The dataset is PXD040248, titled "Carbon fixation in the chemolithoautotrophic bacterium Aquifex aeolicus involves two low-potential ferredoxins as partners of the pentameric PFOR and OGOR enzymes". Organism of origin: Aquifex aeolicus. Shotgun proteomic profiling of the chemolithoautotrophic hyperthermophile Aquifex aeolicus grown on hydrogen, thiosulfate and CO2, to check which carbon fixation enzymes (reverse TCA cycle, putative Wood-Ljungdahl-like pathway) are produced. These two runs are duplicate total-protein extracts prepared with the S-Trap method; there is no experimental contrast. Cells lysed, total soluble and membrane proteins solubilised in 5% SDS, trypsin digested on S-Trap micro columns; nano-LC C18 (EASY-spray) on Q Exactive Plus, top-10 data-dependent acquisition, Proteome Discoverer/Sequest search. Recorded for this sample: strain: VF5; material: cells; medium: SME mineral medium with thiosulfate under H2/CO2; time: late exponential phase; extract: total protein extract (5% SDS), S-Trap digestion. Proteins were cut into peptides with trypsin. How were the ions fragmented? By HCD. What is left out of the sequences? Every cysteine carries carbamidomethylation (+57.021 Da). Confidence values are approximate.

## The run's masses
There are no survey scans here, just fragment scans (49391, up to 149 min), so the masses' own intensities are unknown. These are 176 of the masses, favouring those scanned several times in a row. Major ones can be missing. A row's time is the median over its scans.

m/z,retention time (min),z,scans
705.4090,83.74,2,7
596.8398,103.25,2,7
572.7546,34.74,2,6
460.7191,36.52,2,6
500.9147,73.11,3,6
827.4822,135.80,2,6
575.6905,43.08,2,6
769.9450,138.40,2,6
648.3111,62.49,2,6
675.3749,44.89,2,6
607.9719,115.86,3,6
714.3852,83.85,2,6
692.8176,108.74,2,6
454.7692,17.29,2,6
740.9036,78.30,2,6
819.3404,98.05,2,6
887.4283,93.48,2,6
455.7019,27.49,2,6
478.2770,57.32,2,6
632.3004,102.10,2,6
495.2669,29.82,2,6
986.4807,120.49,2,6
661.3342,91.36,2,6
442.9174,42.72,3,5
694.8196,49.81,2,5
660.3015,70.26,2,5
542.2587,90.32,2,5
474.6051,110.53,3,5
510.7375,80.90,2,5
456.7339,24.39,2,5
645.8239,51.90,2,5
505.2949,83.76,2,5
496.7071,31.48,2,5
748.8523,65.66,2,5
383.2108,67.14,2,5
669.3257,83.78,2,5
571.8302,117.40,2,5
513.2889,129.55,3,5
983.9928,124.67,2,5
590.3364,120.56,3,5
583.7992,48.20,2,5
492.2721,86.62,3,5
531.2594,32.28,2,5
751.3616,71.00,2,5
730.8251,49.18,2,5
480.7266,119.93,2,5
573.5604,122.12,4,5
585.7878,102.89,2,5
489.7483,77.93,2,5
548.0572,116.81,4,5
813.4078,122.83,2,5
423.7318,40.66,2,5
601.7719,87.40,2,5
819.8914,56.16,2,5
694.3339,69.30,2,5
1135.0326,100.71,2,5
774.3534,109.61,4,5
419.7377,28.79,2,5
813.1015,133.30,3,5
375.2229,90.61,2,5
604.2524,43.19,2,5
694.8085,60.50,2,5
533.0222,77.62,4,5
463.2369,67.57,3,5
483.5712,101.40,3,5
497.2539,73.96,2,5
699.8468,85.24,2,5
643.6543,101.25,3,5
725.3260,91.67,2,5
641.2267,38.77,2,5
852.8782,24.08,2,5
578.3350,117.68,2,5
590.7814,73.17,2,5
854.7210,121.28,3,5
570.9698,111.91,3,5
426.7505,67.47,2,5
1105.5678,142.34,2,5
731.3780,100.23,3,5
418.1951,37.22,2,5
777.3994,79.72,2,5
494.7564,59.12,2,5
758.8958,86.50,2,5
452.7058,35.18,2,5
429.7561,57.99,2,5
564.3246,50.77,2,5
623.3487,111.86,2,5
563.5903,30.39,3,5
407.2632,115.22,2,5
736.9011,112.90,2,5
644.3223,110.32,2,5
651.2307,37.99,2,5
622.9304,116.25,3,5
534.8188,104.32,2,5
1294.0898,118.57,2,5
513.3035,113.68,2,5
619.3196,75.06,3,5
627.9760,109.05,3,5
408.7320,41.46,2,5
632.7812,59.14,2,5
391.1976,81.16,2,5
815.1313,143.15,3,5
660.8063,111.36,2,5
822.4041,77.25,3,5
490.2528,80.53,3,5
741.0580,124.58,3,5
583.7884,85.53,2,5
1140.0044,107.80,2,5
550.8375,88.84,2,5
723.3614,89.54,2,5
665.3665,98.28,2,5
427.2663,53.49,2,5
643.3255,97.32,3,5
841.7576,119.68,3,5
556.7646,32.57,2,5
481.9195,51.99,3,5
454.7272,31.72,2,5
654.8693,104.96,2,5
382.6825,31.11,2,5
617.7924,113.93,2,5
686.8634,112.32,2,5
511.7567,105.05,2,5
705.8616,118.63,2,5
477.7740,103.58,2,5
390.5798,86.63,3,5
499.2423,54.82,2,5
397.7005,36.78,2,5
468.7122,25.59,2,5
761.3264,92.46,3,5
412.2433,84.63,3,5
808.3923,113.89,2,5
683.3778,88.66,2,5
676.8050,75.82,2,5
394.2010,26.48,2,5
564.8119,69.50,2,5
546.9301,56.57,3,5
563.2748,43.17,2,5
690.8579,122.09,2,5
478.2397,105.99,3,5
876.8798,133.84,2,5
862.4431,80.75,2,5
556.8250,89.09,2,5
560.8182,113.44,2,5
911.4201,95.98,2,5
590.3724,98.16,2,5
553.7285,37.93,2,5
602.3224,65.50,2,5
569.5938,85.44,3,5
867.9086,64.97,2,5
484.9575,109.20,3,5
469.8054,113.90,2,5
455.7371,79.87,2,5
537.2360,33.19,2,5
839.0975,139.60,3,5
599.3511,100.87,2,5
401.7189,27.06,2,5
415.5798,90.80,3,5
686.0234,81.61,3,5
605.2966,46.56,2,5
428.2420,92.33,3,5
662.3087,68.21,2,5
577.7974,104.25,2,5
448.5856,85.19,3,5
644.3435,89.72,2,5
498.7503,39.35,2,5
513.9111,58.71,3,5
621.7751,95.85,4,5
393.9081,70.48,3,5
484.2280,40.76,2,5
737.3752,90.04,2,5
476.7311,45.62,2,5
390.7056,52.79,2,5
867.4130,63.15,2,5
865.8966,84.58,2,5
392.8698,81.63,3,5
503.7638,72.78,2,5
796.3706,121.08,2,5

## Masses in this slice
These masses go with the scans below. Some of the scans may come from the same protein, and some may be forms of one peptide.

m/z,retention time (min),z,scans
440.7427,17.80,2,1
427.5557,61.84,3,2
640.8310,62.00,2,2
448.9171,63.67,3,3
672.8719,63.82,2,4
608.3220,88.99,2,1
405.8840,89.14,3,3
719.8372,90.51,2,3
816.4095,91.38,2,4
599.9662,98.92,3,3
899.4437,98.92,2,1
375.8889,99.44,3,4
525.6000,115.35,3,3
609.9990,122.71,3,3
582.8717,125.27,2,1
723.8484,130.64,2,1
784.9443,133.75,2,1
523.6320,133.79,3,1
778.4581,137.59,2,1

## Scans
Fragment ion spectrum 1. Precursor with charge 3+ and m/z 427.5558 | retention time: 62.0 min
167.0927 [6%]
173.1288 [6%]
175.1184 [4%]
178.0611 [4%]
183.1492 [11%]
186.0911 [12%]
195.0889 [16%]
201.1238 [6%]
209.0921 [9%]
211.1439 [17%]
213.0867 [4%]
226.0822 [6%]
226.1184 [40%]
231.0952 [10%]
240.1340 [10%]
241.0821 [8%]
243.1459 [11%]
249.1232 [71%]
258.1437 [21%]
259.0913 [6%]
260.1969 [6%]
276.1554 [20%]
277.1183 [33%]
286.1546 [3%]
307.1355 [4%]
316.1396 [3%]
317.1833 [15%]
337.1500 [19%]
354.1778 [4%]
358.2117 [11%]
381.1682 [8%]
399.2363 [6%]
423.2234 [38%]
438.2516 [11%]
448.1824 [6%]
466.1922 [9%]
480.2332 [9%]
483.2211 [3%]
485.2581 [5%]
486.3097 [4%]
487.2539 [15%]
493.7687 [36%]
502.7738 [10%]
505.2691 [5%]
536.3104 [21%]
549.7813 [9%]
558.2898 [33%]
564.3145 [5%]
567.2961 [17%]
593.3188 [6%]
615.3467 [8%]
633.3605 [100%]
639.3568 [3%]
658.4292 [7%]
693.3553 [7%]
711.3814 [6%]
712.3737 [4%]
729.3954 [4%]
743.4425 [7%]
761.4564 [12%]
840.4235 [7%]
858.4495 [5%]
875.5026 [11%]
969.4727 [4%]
Annotated peaks:
PL-CO internal 183.1492
PL internal 211.1439
EE-H2O internal 241.0821
NK internal 243.1459
a2+ 249.1232
y2-H2O+ 258.1437
EE internal 259.0913
y2+ 276.1554
b2+ 277.1183
b5-NH3++ 316.1396
y5++ 317.1833
PLF internal 358.2117
y3+ 423.2234
y7++ 438.2516
KPLF internal 486.3097
PLFE internal 487.2539
y8-H2O++ 493.7687
y8++ 502.7738
y4+ 536.3104
y9-H2O++ 558.2898
y9++ 567.2961
y5-H2O+ 615.3467
y5+ 633.3605
y6-H2O+ 743.4425
y6+ 761.4564
b7-H2O+ 840.4235
y7+ 875.5026
Peptide candidates:
1. FEENKPLFEK | 99%

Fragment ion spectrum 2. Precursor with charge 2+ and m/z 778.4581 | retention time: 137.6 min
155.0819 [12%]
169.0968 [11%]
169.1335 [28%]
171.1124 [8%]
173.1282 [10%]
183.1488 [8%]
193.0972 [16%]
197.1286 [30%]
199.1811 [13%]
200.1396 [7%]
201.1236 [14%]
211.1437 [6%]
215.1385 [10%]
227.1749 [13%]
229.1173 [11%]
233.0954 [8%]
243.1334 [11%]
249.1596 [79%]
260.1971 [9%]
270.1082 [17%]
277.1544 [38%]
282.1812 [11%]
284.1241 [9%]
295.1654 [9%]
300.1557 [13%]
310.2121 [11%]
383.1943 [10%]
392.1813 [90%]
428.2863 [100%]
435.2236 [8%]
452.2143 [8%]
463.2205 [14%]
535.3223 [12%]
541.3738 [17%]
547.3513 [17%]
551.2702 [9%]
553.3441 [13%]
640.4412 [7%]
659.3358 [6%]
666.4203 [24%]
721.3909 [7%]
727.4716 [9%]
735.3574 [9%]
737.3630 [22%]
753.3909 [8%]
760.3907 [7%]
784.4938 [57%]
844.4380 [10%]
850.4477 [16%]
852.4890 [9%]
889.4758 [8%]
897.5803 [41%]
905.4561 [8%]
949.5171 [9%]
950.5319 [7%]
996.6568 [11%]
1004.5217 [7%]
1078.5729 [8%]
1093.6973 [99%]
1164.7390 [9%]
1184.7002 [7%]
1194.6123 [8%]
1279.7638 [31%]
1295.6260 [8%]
Annotated peaks:
AP internal 169.0968
PV-CO internal 169.1335
LG internal 171.1124
IP-CO internal 183.1488
PV internal 197.1286
LD-CO internal 201.1236
IP internal 211.1437
LD internal 229.1173
a2+ 249.1596
y2+ 260.1971
b2+ 277.1544
IPA internal 282.1812
DAP internal 284.1241
LDA internal 300.1557
PVL internal 310.2121
DAPV internal 383.1943
b3+ 392.1813
y4+ 428.2863
a4+ 435.2236
b4+ 463.2205
y5+ 541.3738
y11++ 547.3513
y6+ 640.4412
b6+ 659.3358
y7+ 727.4716
y8+ 784.4938
y9+ 897.5803
y10+ 996.6568
y11+ 1093.6973
y12+ 1164.7390
y13+ 1279.7638
Peptide candidates:
1. YLDAPVLGSVIPALK | 99%

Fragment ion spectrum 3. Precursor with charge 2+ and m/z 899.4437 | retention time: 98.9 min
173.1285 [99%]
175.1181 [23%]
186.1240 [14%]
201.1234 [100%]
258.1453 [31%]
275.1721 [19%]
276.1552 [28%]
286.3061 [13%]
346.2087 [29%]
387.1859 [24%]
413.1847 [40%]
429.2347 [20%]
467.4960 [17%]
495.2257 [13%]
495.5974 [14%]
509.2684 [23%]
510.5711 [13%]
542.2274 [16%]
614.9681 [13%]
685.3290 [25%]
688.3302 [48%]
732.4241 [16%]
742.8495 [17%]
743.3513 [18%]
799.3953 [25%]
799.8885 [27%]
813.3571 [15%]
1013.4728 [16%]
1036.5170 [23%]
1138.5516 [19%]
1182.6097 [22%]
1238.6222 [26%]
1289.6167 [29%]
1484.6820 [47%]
Annotated peaks:
a2+ 173.1285
b2+ 201.1234
y2-NH3+ 258.1453
y2+ 275.1721
y3+ 346.2087
b4+ 429.2347
y4+ 509.2684
y11++ 685.3290
y12++ 742.8495
y12++ iso1 743.3513
y13++ 799.3953
b9+ 1013.4728
y8+ 1036.5170
y10+ 1238.6222
b11+ 1289.6167
y12+ 1484.6820
Peptide candidates:
1. TVIDMTTNHYLYAQK | 99%

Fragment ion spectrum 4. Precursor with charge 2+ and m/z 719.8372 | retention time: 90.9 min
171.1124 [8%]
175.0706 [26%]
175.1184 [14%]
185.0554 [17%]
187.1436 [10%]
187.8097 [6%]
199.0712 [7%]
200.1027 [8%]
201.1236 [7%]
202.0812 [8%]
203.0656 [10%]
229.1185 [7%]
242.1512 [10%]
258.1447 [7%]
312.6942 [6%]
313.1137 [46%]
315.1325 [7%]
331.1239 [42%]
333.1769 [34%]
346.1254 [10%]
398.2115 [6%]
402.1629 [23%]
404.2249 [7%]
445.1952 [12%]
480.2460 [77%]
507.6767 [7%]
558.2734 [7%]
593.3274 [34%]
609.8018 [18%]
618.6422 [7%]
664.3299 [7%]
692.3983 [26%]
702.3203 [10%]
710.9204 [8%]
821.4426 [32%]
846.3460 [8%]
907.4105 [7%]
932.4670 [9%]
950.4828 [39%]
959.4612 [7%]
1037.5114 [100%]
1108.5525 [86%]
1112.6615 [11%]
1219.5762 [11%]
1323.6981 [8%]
Annotated peaks:
a2+ 175.0706
b2-H2O+ 185.0554
QA internal 200.1027
EV-CO internal 201.1236
b2+ 203.0656
EV internal 229.1185
y2-H2O+ 258.1447
b3-H2O+ 313.1137
b3+ 331.1239
y3+ 333.1769
SEE internal 346.1254
b4+ 402.1629
SEEV internal 445.1952
y4+ 480.2460
y5+ 593.3274
y11-H2O++ 609.8018
y6+ 692.3983
y7+ 821.4426
b8+ 846.3460
y8-H2O+ 932.4670
y8+ 950.4828
y9+ 1037.5114
y10+ 1108.5525
y11-NH3+ 1219.5762
Peptide candidates:
1. DSQASEEVIFGEK | 99%

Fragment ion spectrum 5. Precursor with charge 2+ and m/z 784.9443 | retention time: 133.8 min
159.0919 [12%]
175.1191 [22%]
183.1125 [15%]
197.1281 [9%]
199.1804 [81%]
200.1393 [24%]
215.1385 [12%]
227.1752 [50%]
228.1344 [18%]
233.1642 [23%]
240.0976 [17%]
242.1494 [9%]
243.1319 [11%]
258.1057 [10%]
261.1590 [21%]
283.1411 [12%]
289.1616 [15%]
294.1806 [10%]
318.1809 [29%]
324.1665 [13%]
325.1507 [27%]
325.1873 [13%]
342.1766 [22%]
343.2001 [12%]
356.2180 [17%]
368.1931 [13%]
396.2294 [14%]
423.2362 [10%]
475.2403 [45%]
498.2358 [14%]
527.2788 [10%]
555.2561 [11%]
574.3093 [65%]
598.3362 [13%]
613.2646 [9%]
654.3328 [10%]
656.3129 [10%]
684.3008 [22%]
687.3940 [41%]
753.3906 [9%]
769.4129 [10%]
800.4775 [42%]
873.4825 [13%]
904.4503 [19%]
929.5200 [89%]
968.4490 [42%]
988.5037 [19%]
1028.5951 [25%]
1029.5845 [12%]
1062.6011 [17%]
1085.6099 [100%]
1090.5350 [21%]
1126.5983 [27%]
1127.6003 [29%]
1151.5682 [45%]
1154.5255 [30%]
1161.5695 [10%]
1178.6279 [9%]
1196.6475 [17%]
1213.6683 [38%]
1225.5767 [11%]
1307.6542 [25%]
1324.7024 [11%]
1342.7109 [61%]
Annotated peaks:
immonium W 159.0919
y1+ 175.1191
a2+ 199.1804
IE-CO internal 215.1385
b2+ 227.1752
IE internal 243.1319
y2+ 289.1616
b3+ 356.2180
y3+ 475.2403
y4+ 574.3093
y10-H2O++ 598.3362
y5+ 687.3940
b7+ 769.4129
y6+ 800.4775
y7+ 929.5200
y8+ 1028.5951
y9+ 1085.6099
y10-NH3+ 1196.6475
y10+ 1213.6683
y11-H2O+ 1324.7024
y11+ 1342.7109
Peptide candidates:
1. LIEQGVELIVWNR | 99%
Likely interfering peptide: QVNVPYIVVFM[+15.9949]NK (2+), giving b2+ 228.1344, b3+ 342.1766, y4+ 555.2561, y6+ 753.3906, y9+ 1126.5983

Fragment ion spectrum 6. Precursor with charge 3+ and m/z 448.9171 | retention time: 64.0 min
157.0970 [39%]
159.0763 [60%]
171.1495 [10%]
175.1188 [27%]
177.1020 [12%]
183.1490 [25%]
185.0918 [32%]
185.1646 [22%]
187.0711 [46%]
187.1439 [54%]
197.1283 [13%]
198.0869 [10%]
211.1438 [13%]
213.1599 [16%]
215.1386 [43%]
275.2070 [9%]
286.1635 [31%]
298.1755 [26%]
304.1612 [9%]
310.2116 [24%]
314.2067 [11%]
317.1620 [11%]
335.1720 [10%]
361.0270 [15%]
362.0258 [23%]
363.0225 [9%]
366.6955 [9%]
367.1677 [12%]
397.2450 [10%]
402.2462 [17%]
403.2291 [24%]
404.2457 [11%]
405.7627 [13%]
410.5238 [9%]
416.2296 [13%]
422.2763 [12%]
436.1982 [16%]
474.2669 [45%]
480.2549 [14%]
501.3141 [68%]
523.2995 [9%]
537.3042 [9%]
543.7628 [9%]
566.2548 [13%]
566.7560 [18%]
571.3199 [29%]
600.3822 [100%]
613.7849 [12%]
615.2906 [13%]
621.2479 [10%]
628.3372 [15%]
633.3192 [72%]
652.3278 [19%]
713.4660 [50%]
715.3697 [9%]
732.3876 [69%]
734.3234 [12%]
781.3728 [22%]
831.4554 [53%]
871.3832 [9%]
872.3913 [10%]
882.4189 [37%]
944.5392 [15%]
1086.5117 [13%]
Annotated peaks:
a2+ 159.0763
b2+ 187.0711
TIV internal 314.2067
y6++ 317.1620
y7++ 366.6955
y3+ 404.2457
y8++ 416.2296
y10++ 523.2995
y11-NH3++ 571.3199
y6+ 633.3192
y7-NH3+ 715.3697
y7+ 732.3876
y8+ 831.4554
y9+ 944.5392
Peptide candidates:
1. GELTIVVGGDKEK | 99%
Likely interfering peptide: VGTGFTEDDFKK (3+), giving b2+ 157.0970, y2+ 275.2070, y3+ 422.2763, y4+ 537.3042, y5+ 652.3278, y6+ 781.3728, y7+ 882.4189, y9+ 1086.5117

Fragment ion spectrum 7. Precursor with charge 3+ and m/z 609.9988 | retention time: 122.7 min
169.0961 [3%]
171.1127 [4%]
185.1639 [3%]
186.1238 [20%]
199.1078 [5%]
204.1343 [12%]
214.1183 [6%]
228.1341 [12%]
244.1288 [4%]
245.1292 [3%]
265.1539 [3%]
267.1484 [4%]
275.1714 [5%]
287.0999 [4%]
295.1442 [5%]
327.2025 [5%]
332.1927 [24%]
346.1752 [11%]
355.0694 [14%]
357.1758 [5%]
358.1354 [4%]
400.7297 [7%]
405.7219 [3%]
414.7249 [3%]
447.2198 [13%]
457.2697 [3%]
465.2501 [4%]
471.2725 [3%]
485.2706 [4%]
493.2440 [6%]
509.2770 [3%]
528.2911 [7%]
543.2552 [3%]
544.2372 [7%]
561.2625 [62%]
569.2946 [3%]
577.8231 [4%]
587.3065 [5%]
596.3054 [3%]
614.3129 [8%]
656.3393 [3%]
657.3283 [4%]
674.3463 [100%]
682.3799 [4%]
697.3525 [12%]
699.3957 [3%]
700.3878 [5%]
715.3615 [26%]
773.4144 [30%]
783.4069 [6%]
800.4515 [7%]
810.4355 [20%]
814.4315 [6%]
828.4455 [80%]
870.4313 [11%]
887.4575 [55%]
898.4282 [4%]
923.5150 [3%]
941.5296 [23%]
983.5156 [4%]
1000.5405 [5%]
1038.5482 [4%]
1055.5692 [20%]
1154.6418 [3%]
Annotated peaks:
GI internal 171.1127
y2-H2O+ 186.1238
y2+ 204.1343
NV internal 214.1183
IN internal 228.1341
DK internal 244.1288
y3+ 275.1714
NDG internal 287.0999
INV internal 327.2025
y4+ 332.1927
b4+ 357.1758
NDGA internal 358.1354
b8-H2O++ 405.7219
b8++ 414.7249
y5+ 447.2198
b9++ 471.2725
b5+ 485.2706
b10++ 528.2911
y6-H2O+ 543.2552
y6-NH3+ 544.2372
y6+ 561.2625
b11++ 577.8231
b6-H2O+ 596.3054
b6+ 614.3129
y7-H2O+ 656.3393
y7+ 674.3463
b13-H2O++ 682.3799
b7-H2O+ 697.3525
b7+ 715.3615
y8+ 773.4144
a8+ 800.4515
b8-H2O+ 810.4355
b8+ 828.4455
y9-NH3+ 870.4313
y9+ 887.4575
b9-H2O+ 923.5150
b9+ 941.5296
y10-NH3+ 983.5156
y10+ 1000.5405
b10-NH3+ 1038.5482
b10+ 1055.5692
b11+ 1154.6418
Peptide candidates:
1. AGIDKETLINVLNDGAGK | 99%

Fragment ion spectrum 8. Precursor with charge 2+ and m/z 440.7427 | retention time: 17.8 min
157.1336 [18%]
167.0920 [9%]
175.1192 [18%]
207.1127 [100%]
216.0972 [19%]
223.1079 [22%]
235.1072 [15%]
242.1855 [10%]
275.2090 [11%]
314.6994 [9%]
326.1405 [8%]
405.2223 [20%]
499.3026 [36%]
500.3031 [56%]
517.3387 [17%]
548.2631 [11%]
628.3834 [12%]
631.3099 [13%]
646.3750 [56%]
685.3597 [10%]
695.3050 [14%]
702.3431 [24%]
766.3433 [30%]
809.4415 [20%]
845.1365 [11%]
Annotated peaks:
a2+ 207.1127
b2+ 235.1072
LK internal 242.1855
y2+ 275.2090
y6++ 405.2223
y4-NH3+ 500.3031
y4+ 517.3387
y5+ 646.3750
y6+ 809.4415
Peptide candidates:
1. AYEELKK | 95%

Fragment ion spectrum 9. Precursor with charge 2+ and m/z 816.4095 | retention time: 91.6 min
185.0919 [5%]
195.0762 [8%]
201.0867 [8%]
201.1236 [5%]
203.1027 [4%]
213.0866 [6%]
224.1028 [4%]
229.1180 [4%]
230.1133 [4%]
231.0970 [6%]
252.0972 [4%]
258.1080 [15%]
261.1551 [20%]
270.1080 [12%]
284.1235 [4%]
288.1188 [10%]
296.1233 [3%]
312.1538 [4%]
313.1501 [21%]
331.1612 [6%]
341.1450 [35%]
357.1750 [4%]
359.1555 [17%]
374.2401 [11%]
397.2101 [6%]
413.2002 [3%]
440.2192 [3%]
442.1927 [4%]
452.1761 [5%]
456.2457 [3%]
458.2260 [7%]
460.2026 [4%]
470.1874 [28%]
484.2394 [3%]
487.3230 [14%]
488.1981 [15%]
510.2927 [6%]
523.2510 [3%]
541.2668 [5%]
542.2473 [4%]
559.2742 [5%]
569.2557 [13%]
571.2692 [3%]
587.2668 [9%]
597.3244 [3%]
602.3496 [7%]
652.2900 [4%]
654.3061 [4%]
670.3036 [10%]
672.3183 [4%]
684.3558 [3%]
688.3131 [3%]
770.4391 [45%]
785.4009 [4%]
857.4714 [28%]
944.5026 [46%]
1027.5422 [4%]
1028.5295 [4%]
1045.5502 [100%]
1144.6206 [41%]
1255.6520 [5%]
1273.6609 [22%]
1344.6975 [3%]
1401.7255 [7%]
Annotated peaks:
SP internal 185.0919
AE internal 201.0867
VT internal 201.1236
a2+ 203.1027
b2-H2O+ 213.0866
EV internal 229.1180
TGA internal 230.1133
b2+ 231.0970
GAE internal 258.1080
y2+ 261.1551
b3-H2O+ 270.1080
PAD internal 284.1235
b3+ 288.1188
a4+ 331.1612
b4-H2O+ 341.1450
GAEV internal 357.1750
b4+ 359.1555
y3+ 374.2401
PADL internal 397.2101
DLIN internal 456.2457
a5+ 460.2026
b5-H2O+ 470.1874
y4+ 487.3230
b5+ 488.1981
PADLI internal 510.2927
a6+ 559.2742
b6-H2O+ 569.2557
b6+ 587.2668
y5+ 602.3496
b7-H2O+ 670.3036
b7+ 688.3131
y7+ 770.4391
y8+ 857.4714
y9+ 944.5026
y10-H2O+ 1027.5422
y10-NH3+ 1028.5295
y10+ 1045.5502
y11+ 1144.6206
y12-H2O+ 1255.6520
y12+ 1273.6609
y13+ 1344.6975
y14+ 1401.7255
Peptide candidates:
1. ETGAEVTSSPADLINK | 99%

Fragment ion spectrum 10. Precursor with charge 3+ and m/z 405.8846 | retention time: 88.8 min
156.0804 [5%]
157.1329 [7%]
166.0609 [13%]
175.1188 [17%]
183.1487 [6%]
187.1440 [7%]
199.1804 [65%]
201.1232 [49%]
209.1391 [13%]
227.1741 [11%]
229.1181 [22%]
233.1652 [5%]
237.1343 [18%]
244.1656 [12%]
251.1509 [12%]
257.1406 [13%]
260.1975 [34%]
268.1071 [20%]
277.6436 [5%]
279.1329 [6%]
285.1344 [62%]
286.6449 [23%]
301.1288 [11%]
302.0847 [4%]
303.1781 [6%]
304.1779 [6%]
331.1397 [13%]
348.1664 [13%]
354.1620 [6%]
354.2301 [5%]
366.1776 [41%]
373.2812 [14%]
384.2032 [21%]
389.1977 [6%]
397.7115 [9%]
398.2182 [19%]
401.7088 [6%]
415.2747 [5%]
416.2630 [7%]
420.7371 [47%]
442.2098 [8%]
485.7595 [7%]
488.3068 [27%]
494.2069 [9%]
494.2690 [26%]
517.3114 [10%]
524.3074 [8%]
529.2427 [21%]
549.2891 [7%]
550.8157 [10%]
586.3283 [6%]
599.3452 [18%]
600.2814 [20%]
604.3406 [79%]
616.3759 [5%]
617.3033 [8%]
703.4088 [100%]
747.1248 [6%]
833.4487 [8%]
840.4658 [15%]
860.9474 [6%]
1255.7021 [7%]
Annotated peaks:
y3++ 187.1440
a2+ 201.1232
b2+ 229.1181
y2+ 260.1975
b3-H2O+ 348.1664
b3+ 366.1776
y3+ 373.2812
y8-NH3++ 485.7595
y4+ 488.3068
y8++ 494.2690
b4+ 529.2427
y9++ 550.8157
y5-NH3+ 599.3452
b5+ 600.2814
y5+ 616.3759
y7-NH3+ 833.4487
Peptide candidates:
1. DLHYAQDLIK | 99%
Likely interfering peptide: LIFHVSTLQR (3+), giving y1+ 175.1188, b2+ 227.1741, y2+ 303.1781, y3+ 416.2630, y4+ 517.3114, y5+ 604.3406, y6+ 703.4088, y7+ 840.4658

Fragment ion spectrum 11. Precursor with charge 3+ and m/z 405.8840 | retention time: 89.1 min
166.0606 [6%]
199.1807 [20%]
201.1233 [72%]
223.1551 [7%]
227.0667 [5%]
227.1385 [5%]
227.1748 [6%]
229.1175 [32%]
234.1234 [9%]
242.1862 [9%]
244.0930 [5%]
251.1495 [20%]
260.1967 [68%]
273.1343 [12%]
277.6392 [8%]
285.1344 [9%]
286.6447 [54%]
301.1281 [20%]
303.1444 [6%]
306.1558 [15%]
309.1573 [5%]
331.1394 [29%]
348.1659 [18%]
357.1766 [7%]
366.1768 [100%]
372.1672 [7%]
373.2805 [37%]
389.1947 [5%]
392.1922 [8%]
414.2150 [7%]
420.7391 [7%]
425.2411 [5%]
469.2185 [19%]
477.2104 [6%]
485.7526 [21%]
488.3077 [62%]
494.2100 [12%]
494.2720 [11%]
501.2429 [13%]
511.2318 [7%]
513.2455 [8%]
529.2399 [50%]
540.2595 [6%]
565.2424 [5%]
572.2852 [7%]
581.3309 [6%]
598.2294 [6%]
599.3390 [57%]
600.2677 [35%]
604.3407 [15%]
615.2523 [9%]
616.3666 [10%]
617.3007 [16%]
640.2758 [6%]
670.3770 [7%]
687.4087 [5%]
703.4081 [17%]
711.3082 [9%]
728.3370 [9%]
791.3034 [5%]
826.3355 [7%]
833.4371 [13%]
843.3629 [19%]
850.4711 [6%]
The same precursor as scan 10 and at about the same time. The peaks in common include scan 10's b2+, b3+, b4+, y2+, y3+, y4+ and y5+.
Annotated peaks:
LI-CO internal 199.1807
a2+ 201.1233
LH-CO internal 223.1551
LI internal 227.1748
b2+ 229.1175
y2-H2O+ 242.1862
QD internal 244.0930
LH internal 251.1495
y2+ 260.1967
HY-CO internal 273.1343
HY internal 301.1281
b3-H2O+ 348.1659
QDL internal 357.1766
b3+ 366.1768
HYA internal 372.1672
y3+ 373.2805
LHY internal 414.2150
y8-NH3++ 485.7526
y4+ 488.3077
a4+ 501.2429
b4-H2O+ 511.2318
b4+ 529.2399
y5-NH3+ 599.3390
y5+ 616.3666
y6-NH3+ 670.3770
y6+ 687.4087
b6-NH3+ 711.3082
b6+ 728.3370
b7-NH3+ 826.3355
y7-NH3+ 833.4371
b7+ 843.3629
y7+ 850.4711
Peptide candidates:
1. DLHYAQDLIK | 99%

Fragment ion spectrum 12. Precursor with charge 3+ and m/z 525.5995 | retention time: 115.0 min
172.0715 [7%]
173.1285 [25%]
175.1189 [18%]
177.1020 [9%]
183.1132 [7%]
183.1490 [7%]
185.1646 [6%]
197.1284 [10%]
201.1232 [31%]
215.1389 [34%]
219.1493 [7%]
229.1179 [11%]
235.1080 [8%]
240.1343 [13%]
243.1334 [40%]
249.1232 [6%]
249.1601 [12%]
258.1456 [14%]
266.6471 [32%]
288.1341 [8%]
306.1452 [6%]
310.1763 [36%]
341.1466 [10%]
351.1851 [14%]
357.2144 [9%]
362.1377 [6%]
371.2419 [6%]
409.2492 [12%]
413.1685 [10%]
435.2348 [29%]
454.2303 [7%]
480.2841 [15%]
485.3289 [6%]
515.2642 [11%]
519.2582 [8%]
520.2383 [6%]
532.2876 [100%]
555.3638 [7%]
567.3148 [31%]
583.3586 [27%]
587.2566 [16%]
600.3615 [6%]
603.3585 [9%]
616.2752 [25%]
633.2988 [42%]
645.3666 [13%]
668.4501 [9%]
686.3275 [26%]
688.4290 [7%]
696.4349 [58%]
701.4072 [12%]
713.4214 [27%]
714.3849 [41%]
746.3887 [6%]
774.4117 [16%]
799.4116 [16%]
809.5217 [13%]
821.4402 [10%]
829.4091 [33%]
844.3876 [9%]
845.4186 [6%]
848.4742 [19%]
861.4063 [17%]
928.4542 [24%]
Annotated peaks:
b2-H2O+ 240.1343
b2+ 258.1456
FSA-H2O internal 288.1341
FSA internal 306.1452
y2+ 310.1763
y3+ 409.2492
y4+ 480.2841
b5+ 519.2582
y5+ 567.3148
b6-NH3+ 616.2752
b6+ 633.2988
y6+ 714.3849
b7+ 746.3887
y7+ 829.4091
b8-NH3+ 844.3876
b8+ 861.4063
Peptide candidates:
1. KEGFGNLDFSAVYK | 99%
Likely interfering peptide: GASSHFVIELPPYR (3+), giving y1+ 175.1189, y3+ 435.2348, y4+ 532.2876, b6+ 587.2566, b7+ 686.3275, y6+ 774.4117, b8+ 799.4116, b9+ 928.4542

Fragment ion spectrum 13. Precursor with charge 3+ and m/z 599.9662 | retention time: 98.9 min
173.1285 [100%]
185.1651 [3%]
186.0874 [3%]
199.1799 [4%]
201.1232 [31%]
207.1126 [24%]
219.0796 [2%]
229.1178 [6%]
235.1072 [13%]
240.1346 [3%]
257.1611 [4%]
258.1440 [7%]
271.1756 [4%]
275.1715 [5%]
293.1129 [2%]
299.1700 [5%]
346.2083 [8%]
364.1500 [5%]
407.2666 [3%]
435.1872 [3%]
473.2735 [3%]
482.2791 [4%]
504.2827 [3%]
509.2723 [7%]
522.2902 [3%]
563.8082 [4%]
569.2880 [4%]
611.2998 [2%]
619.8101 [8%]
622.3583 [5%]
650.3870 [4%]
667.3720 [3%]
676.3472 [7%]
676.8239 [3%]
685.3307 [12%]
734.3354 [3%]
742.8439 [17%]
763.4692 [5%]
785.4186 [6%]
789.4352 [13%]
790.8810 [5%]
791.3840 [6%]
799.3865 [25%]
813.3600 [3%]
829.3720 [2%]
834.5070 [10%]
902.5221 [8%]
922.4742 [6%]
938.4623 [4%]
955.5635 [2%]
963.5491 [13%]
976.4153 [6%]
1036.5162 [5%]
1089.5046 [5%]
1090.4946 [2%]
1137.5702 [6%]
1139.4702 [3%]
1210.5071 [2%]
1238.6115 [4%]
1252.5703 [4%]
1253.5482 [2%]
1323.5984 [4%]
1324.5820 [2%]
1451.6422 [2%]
Same neutral mass as scan 3, in a different charge state and at about the same time. The peaks in common include scan 3's y2+, y3+, y4+, y8+, y10+, y11++, y12++ and y13++.
Annotated peaks:
a2+ 173.1285
b2+ 201.1232
ID internal 229.1178
y2-H2O+ 257.1611
y2-NH3+ 258.1440
y2+ 275.1715
y3+ 346.2083
y4+ 509.2723
y9++ 569.2880
y10-NH3++ 611.2998
y10++ 619.8101
y5+ 622.3583
y11-NH3++ 676.8239
y11++ 685.3307
y12-NH3++ 734.3354
y12++ 742.8439
y6+ 785.4186
y13-NH3++ 790.8810
y13-NH3++ iso1 791.3840
y13++ 799.3865
y7+ 922.4742
y8+ 1036.5162
y9+ 1137.5702
y10+ 1238.6115
Peptide candidates:
1. TVIDMTTNHYLYAQK | 99%
Likely interfering peptide: AYEALKDFIK (2+), giving b2+ 235.1072, b3+ 364.1500, y3+ 407.2666, b4+ 435.1872, y4+ 522.2902, y5+ 650.3870, y6+ 763.4692, y7+ 834.5070, b8+ 938.4623, y8+ 963.5491

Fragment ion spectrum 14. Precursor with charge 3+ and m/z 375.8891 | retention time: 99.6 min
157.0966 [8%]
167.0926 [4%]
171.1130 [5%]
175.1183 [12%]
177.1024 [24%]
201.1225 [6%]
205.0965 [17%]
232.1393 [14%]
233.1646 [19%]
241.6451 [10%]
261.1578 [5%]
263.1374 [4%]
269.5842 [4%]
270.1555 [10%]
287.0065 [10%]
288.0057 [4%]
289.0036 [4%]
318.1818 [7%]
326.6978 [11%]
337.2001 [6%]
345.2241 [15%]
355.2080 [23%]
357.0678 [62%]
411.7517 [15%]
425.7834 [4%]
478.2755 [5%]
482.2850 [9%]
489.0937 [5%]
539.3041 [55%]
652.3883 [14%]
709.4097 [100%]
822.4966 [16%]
Annotated peaks:
b2+ 157.0966
IG internal 171.1130
y1+ 175.1183
GF-CO internal 177.1024
GF internal 205.0965
y2+ 232.1393
FI-CO internal 233.1646
y4++ 241.6451
FI internal 261.1578
y5++ 270.1555
y6-NH3++ 318.1818
y6++ 326.6978
y3+ 345.2241
y7++ 355.2080
y8++ 411.7517
y4+ 482.2850
y5+ 539.3041
y6+ 652.3883
y7+ 709.4097
y8+ 822.4966
Peptide candidates:
1. VGFIGLGHLGR | 99%

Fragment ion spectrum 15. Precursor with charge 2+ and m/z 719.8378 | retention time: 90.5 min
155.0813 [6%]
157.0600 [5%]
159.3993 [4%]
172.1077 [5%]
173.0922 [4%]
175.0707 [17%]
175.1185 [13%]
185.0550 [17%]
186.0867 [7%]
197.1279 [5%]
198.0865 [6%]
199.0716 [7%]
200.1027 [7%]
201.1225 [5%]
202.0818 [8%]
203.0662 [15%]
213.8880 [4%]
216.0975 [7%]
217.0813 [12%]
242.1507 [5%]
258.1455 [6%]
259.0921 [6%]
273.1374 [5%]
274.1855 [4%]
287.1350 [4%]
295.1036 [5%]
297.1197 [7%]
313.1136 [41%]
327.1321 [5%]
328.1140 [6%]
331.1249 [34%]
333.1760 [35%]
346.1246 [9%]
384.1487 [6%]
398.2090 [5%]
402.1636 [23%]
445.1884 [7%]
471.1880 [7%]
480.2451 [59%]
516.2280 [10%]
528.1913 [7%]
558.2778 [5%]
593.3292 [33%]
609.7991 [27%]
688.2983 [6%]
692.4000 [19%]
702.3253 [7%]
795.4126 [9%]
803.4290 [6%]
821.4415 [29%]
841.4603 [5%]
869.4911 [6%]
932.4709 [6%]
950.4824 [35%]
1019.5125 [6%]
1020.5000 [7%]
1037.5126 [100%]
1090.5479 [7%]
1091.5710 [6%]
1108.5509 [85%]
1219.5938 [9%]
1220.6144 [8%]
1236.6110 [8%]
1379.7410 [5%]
Same precursor as scan 4 and at about the same time. Recurring here: that scan's y3+, y4+, y5+, y6+, y7+, y8+, y9+ and y10+.
Annotated peaks:
QA-CO internal 172.1077
a2+ 175.0707
b2-H2O+ 185.0550
SQ-H2O internal 198.0865
SE-H2O internal 199.0716
QA internal 200.1027
b2+ 203.0662
SQ internal 216.0975
SE internal 217.0813
y2-H2O+ 258.1455
EE internal 259.0921
SQA internal 287.1350
b3-H2O+ 313.1136
SEE-H2O internal 328.1140
b3+ 331.1249
y3+ 333.1760
SEE internal 346.1246
b4-H2O+ 384.1487
b4+ 402.1636
b5-H2O+ 471.1880
y4+ 480.2451
y5+ 593.3292
y11-H2O++ 609.7991
y6+ 692.4000
y7-H2O+ 803.4290
y7+ 821.4415
y8-H2O+ 932.4709
y8+ 950.4824
y9-H2O+ 1019.5125
y9+ 1037.5126
y10-H2O+ 1090.5479
y10+ 1108.5509
y11-NH3+ 1219.5938
y11+ 1236.6110
Peptide candidates:
1. DSQASEEVIFGEK | 99%

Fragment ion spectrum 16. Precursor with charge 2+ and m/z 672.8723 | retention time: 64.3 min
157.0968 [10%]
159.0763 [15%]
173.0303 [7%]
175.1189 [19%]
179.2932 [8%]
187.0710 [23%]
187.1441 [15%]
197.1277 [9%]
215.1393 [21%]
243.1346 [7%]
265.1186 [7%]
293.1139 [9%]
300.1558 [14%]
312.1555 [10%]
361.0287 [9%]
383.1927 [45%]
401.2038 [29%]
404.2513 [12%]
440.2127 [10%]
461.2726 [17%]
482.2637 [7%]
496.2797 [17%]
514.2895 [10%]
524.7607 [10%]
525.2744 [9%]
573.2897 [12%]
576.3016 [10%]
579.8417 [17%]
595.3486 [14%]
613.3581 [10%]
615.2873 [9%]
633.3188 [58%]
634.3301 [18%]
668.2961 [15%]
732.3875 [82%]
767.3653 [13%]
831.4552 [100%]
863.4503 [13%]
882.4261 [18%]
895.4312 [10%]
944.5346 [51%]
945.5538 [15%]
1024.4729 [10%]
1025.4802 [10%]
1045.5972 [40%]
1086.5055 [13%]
Same neutral mass as scan 6, at another charge and at about the same time. Recurring here: that scan's b2+, y3+, y6+, y7+, y8+ and y9+.
Annotated peaks:
VG internal 157.0968
a2+ 159.0763
b2+ 187.0710
LT-CO internal 187.1441
LT-H2O internal 197.1277
LT internal 215.1393
EL internal 243.1346
b3+ 300.1558
b4-H2O+ 383.1927
b4+ 401.2038
y3+ 404.2513
b5-H2O+ 496.2797
b5+ 514.2895
y5+ 576.3016
y11++ 579.8417
b6-H2O+ 595.3486
b6+ 613.3581
y6+ 633.3188
y7+ 732.3875
y8+ 831.4552
y9+ 944.5346
y10+ 1045.5972
Peptide candidates:
1. GELTIVVGGDKEK | 99%

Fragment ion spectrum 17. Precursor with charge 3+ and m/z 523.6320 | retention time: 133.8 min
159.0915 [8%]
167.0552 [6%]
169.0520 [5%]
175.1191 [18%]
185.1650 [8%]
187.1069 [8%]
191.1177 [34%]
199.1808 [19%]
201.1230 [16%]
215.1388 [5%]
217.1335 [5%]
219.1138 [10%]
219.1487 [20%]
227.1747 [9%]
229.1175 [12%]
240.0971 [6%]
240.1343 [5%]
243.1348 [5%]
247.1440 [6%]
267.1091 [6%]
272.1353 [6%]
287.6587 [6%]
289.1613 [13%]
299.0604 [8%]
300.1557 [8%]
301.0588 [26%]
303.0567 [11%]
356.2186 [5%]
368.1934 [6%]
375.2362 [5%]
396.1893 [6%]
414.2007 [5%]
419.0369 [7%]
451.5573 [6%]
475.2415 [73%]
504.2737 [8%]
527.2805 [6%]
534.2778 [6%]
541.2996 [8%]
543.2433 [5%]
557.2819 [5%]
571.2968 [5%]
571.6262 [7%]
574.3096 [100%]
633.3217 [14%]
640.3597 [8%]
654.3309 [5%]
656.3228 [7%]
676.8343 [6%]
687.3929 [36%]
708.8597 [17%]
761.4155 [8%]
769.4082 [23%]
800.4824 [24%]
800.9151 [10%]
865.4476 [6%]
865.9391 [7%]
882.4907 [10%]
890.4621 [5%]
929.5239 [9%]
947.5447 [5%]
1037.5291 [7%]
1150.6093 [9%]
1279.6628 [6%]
The same neutral mass as scan 5, at another charge and at about the same time. Recurring here: scan 5's b7+, y1+, y2+, y3+, y4+, y5+, y6+ and y7+.
Annotated peaks:
immonium W 159.0915
y1+ 175.1191
a2+ 199.1808
VE-CO internal 201.1230
IE-CO internal 215.1388
b2+ 227.1747
VE internal 229.1175
IE internal 243.1348
y2-NH3+ 272.1353
y4++ 287.6587
y2+ 289.1613
b3+ 356.2186
EQGV internal 414.2007
y3+ 475.2415
b5+ 541.2996
y4-NH3+ 557.2819
y4+ 574.3096
b6+ 640.3597
y5+ 687.3929
b7+ 769.4082
y6+ 800.4824
b8+ 882.4907
y7+ 929.5239
Peptide candidates:
1. LIEQGVELIVWNR | 99%

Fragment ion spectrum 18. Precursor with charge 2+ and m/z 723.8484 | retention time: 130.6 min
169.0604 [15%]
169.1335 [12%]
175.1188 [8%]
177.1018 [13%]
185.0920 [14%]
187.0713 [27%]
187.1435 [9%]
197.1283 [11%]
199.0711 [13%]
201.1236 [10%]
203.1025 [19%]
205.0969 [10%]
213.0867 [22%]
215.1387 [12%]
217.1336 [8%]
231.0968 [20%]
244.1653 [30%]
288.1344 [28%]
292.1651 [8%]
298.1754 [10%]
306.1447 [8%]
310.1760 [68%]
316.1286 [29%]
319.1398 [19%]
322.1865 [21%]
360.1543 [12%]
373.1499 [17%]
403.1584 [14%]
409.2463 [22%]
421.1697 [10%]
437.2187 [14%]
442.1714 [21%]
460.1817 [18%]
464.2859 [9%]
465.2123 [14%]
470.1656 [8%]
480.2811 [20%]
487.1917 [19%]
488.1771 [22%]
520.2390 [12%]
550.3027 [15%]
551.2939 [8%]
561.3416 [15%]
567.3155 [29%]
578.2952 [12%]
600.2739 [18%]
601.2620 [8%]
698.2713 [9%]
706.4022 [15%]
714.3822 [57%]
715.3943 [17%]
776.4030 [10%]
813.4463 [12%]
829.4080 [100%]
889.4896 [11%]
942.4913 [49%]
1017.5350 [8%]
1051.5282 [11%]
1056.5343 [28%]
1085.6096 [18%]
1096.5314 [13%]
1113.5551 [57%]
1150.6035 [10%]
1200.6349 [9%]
Compared with scan 12, the neutral mass is about 128.09 Da lighter. The peaks in common include that scan's y2+, y3+, y4+, y5+, y6+ and y7+.
Annotated peaks:
b2-H2O+ 169.0604
GF-CO internal 177.1018
b2+ 187.0713
GF internal 205.0969
y2-H2O+ 292.1651
a3+ 306.1447
y2+ 310.1760
b3-H2O+ 316.1286
FGN internal 319.1398
b4-H2O+ 373.1499
y3+ 409.2463
DFSA internal 421.1697
y4+ 480.2811
b5-H2O+ 487.1917
b5-NH3+ 488.1771
y5+ 567.3155
b6-H2O+ 600.2739
b6-NH3+ 601.2620
y6+ 714.3822
y7+ 829.4080
y8+ 942.4913
y9+ 1056.5343
y10-NH3+ 1096.5314
y10+ 1113.5551
Peptide candidates:
1. EGFGNLDFSAVYK | 99%

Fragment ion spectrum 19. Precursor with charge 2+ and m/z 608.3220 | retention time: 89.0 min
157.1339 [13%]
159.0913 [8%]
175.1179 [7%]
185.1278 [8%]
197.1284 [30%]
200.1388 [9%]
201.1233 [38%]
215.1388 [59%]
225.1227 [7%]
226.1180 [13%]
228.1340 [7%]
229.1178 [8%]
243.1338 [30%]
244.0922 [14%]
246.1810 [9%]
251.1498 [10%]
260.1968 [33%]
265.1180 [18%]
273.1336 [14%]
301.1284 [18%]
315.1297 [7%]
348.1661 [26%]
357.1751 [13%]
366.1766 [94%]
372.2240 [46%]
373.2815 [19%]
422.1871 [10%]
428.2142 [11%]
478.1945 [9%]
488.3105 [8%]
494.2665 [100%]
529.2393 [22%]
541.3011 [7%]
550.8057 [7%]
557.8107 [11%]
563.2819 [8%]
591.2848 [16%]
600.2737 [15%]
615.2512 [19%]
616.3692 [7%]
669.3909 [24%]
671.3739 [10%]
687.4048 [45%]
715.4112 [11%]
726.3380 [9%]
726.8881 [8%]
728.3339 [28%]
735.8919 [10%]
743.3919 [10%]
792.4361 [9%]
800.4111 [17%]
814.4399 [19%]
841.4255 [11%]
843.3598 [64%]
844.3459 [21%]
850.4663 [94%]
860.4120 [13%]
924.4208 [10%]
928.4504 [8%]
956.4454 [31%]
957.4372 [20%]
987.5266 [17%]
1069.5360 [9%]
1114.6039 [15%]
The same neutral mass as scan 11, in a different charge state and at about the same time. Shared peaks include scan 11's b6+, b7+, y2+, y3+, y4+, y5+, y6+ and y7+.
Annotated peaks:
a2+ 201.1233
b2+ 229.1178
QD internal 244.0922
LH internal 251.1498
y2+ 260.1968
HY-CO internal 273.1336
HY internal 301.1284
AQD internal 315.1297
b3-H2O+ 348.1661
QDL internal 357.1751
b3+ 366.1766
y3+ 373.2815
b7++ 422.1871
AQDL internal 428.2142
YAQD internal 478.1945
y4+ 488.3105
y8++ 494.2665
b4+ 529.2393
y9++ 550.8057
b5+ 600.2737
y5+ 616.3692
y6-H2O+ 669.3909
y6+ 687.4048
b6+ 728.3339
b7+ 843.3598
y7+ 850.4663
a8+ 928.4504
b8+ 956.4454
y8+ 987.5266
b9+ 1069.5360
Peptide candidates:
1. DLHYAQDLIK | 99%

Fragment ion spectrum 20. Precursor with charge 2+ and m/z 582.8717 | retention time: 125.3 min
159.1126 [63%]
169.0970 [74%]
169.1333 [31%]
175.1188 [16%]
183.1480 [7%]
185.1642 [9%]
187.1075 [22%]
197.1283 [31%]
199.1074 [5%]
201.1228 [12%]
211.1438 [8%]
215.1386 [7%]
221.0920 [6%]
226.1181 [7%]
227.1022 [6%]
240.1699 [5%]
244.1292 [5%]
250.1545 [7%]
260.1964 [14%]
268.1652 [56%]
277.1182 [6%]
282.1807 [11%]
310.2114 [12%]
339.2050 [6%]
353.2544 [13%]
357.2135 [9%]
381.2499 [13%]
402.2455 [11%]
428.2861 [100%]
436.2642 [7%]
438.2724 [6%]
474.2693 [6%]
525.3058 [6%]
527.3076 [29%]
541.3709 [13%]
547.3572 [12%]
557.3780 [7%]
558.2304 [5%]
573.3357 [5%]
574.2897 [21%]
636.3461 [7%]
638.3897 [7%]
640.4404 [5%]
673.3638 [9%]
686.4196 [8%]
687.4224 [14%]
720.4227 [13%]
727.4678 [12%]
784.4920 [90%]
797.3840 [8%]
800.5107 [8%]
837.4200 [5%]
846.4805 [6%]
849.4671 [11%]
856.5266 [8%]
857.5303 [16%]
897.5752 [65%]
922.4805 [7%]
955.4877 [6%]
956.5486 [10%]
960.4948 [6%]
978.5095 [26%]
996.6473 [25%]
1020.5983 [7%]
Relative to scan 2, the neutral mass is about 391.17 Da lighter. Shared peaks include scan 2's y4+, y5+, y6+, y7+, y8+, y9+, y10+ and y11++. Moved by the same mass: scan 2's b6+ to 268.1652 (b3+ here).
Annotated peaks:
SV-CO internal 159.1126
b2+ 169.0970
PV-CO internal 169.1333
IP-CO internal 183.1480
SV internal 187.1075
PV internal 197.1283
IP internal 211.1438
GSV-H2O internal 226.1181
a3+ 240.1699
GSV internal 244.1292
b3-H2O+ 250.1545
y2+ 260.1964
b3+ 268.1652
IPA internal 282.1807
PVL internal 310.2114
a4+ 353.2544
VLGS internal 357.2135
b4+ 381.2499
y4+ 428.2861
b5+ 438.2724
b6+ 525.3058
y5+ 541.3709
y11++ 547.3572
y6+ 640.4404
y7+ 727.4678
y8+ 784.4920
y9+ 897.5752
y10+ 996.6473
Peptide candidates:
1. APVLGSVIPALK | 99%

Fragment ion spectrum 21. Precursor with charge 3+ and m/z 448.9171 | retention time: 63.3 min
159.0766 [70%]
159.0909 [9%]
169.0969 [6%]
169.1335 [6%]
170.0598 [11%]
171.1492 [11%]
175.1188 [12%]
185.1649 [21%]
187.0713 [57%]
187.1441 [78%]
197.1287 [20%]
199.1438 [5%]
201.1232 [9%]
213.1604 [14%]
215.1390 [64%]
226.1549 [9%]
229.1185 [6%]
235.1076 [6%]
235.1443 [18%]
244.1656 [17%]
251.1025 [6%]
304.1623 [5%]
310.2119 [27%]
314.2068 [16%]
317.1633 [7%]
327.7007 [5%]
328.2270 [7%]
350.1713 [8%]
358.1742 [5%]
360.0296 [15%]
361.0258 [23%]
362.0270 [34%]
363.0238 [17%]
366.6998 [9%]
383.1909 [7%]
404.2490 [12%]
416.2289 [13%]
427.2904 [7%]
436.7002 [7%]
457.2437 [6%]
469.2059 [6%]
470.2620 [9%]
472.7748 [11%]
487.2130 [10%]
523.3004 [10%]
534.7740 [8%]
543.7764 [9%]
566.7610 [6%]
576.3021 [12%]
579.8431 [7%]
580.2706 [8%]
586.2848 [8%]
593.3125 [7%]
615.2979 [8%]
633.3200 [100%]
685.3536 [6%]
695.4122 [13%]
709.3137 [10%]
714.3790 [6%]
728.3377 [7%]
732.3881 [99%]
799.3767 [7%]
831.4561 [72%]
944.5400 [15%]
Same precursor as scan 6. Shared peaks include scan 6's y6+, y6++, y7+, y7++, y8+, y8++, y9+ and y10++.
Annotated peaks:
a2+ 159.0766
VV-CO internal 171.1492
IV-CO internal 185.1649
b2+ 187.0713
LT-CO internal 187.1441
LT-H2O internal 197.1287
VV internal 199.1438
IV internal 213.1604
LT internal 215.1390
TIV internal 314.2068
y6++ 317.1633
GGDK internal 358.1742
y7++ 366.6998
b4-H2O+ 383.1909
y3+ 404.2490
y8++ 416.2289
LTIV internal 427.2904
y9++ 472.7748
y10++ 523.3004
y5+ 576.3021
y11++ 579.8431
y6+ 633.3200
y7-H2O+ 714.3790
y7+ 732.3881
y8+ 831.4561
y9+ 944.5400
Peptide candidates:
1. GELTIVVGGDKEK | 99%

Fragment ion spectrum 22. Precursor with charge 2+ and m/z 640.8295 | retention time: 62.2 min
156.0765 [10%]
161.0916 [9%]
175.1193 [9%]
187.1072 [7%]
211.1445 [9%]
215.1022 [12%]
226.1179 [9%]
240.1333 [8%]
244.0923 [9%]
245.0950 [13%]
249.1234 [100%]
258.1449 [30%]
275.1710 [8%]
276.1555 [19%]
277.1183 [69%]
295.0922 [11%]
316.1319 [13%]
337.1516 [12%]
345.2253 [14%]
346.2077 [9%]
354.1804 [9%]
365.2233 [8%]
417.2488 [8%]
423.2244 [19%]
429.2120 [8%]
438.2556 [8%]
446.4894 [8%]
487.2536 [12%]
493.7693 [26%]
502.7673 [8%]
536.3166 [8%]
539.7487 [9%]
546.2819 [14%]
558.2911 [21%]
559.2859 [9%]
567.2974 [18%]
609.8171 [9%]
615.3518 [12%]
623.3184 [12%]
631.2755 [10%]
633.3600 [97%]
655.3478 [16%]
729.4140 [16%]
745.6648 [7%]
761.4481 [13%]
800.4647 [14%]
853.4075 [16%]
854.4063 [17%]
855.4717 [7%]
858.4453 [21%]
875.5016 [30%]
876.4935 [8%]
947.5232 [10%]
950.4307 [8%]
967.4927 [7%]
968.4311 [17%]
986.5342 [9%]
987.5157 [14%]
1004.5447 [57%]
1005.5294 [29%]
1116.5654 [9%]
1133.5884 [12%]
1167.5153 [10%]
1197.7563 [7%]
The same neutral mass as scan 1, in a different charge state and at about the same time. Recurring here: that scan's y3+, y4+, y5+, y6+, y7+, y7++, y8++ and y9++.
Annotated peaks:
PL internal 211.1445
EN internal 244.0923
a2+ 249.1234
y2-H2O+ 258.1449
y2+ 276.1555
b2+ 277.1183
y3+ 423.2244
y7++ 438.2556
PLFE internal 487.2536
y8-H2O++ 493.7693
y8++ 502.7673
y4+ 536.3166
y9-H2O++ 558.2911
y9++ 567.2974
y5-H2O+ 615.3518
b5-NH3+ 631.2755
y5+ 633.3600
y6+ 761.4481
b7+ 858.4453
y7+ 875.5016
y8-H2O+ 986.5342
y8-NH3+ 987.5157
y8+ 1004.5447
y9-NH3+ 1116.5654
y9+ 1133.5884
Peptide candidates:
1. FEENKPLFEK | 99%

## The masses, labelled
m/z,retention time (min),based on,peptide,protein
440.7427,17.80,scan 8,AYEELKK,hibD
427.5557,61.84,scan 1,FEENKPLFEK,hibD
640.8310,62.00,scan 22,FEENKPLFEK,hibD
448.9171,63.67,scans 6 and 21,GELTIVVGGDKEK,hibD
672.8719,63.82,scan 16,GELTIVVGGDKEK,hibD
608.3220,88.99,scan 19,DLHYAQDLIK,hibD
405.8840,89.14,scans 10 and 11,DLHYAQDLIK,hibD
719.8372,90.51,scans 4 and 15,DSQASEEVIFGEK,hibD
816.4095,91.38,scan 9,ETGAEVTSSPADLINK,hibD
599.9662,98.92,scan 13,TVIDMTTNHYLYAQK,hibD
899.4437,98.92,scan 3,TVIDMTTNHYLYAQK,hibD
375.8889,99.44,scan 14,VGFIGLGHLGR,hibD
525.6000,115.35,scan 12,KEGFGNLDFSAVYK,hibD
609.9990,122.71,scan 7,AGIDKETLINVLNDGAGK,hibD
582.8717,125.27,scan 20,APVLGSVIPALK,hibD
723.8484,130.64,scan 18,EGFGNLDFSAVYK,hibD
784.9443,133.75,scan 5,LIEQGVELIVWNR,hibD
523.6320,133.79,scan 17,LIEQGVELIVWNR,hibD
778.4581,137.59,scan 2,YLDAPVLGSVIPALK,hibD

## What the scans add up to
- Scans 1, 2, 3, 4, 5, 6, 7, 8, 9, 10, 11, 12, 13, 14, 15, 16, 17, 18, 19, 20, 21 and 22: 14 peptides of 3-hydroxyisobutyrate dehydrogenase (hibD, O66454). These scans cover residues 3-13, 19-31, 42-57, 67-79, 90-111, 116-153, 195-212, 240-249 and 270-283 of its 288 residues.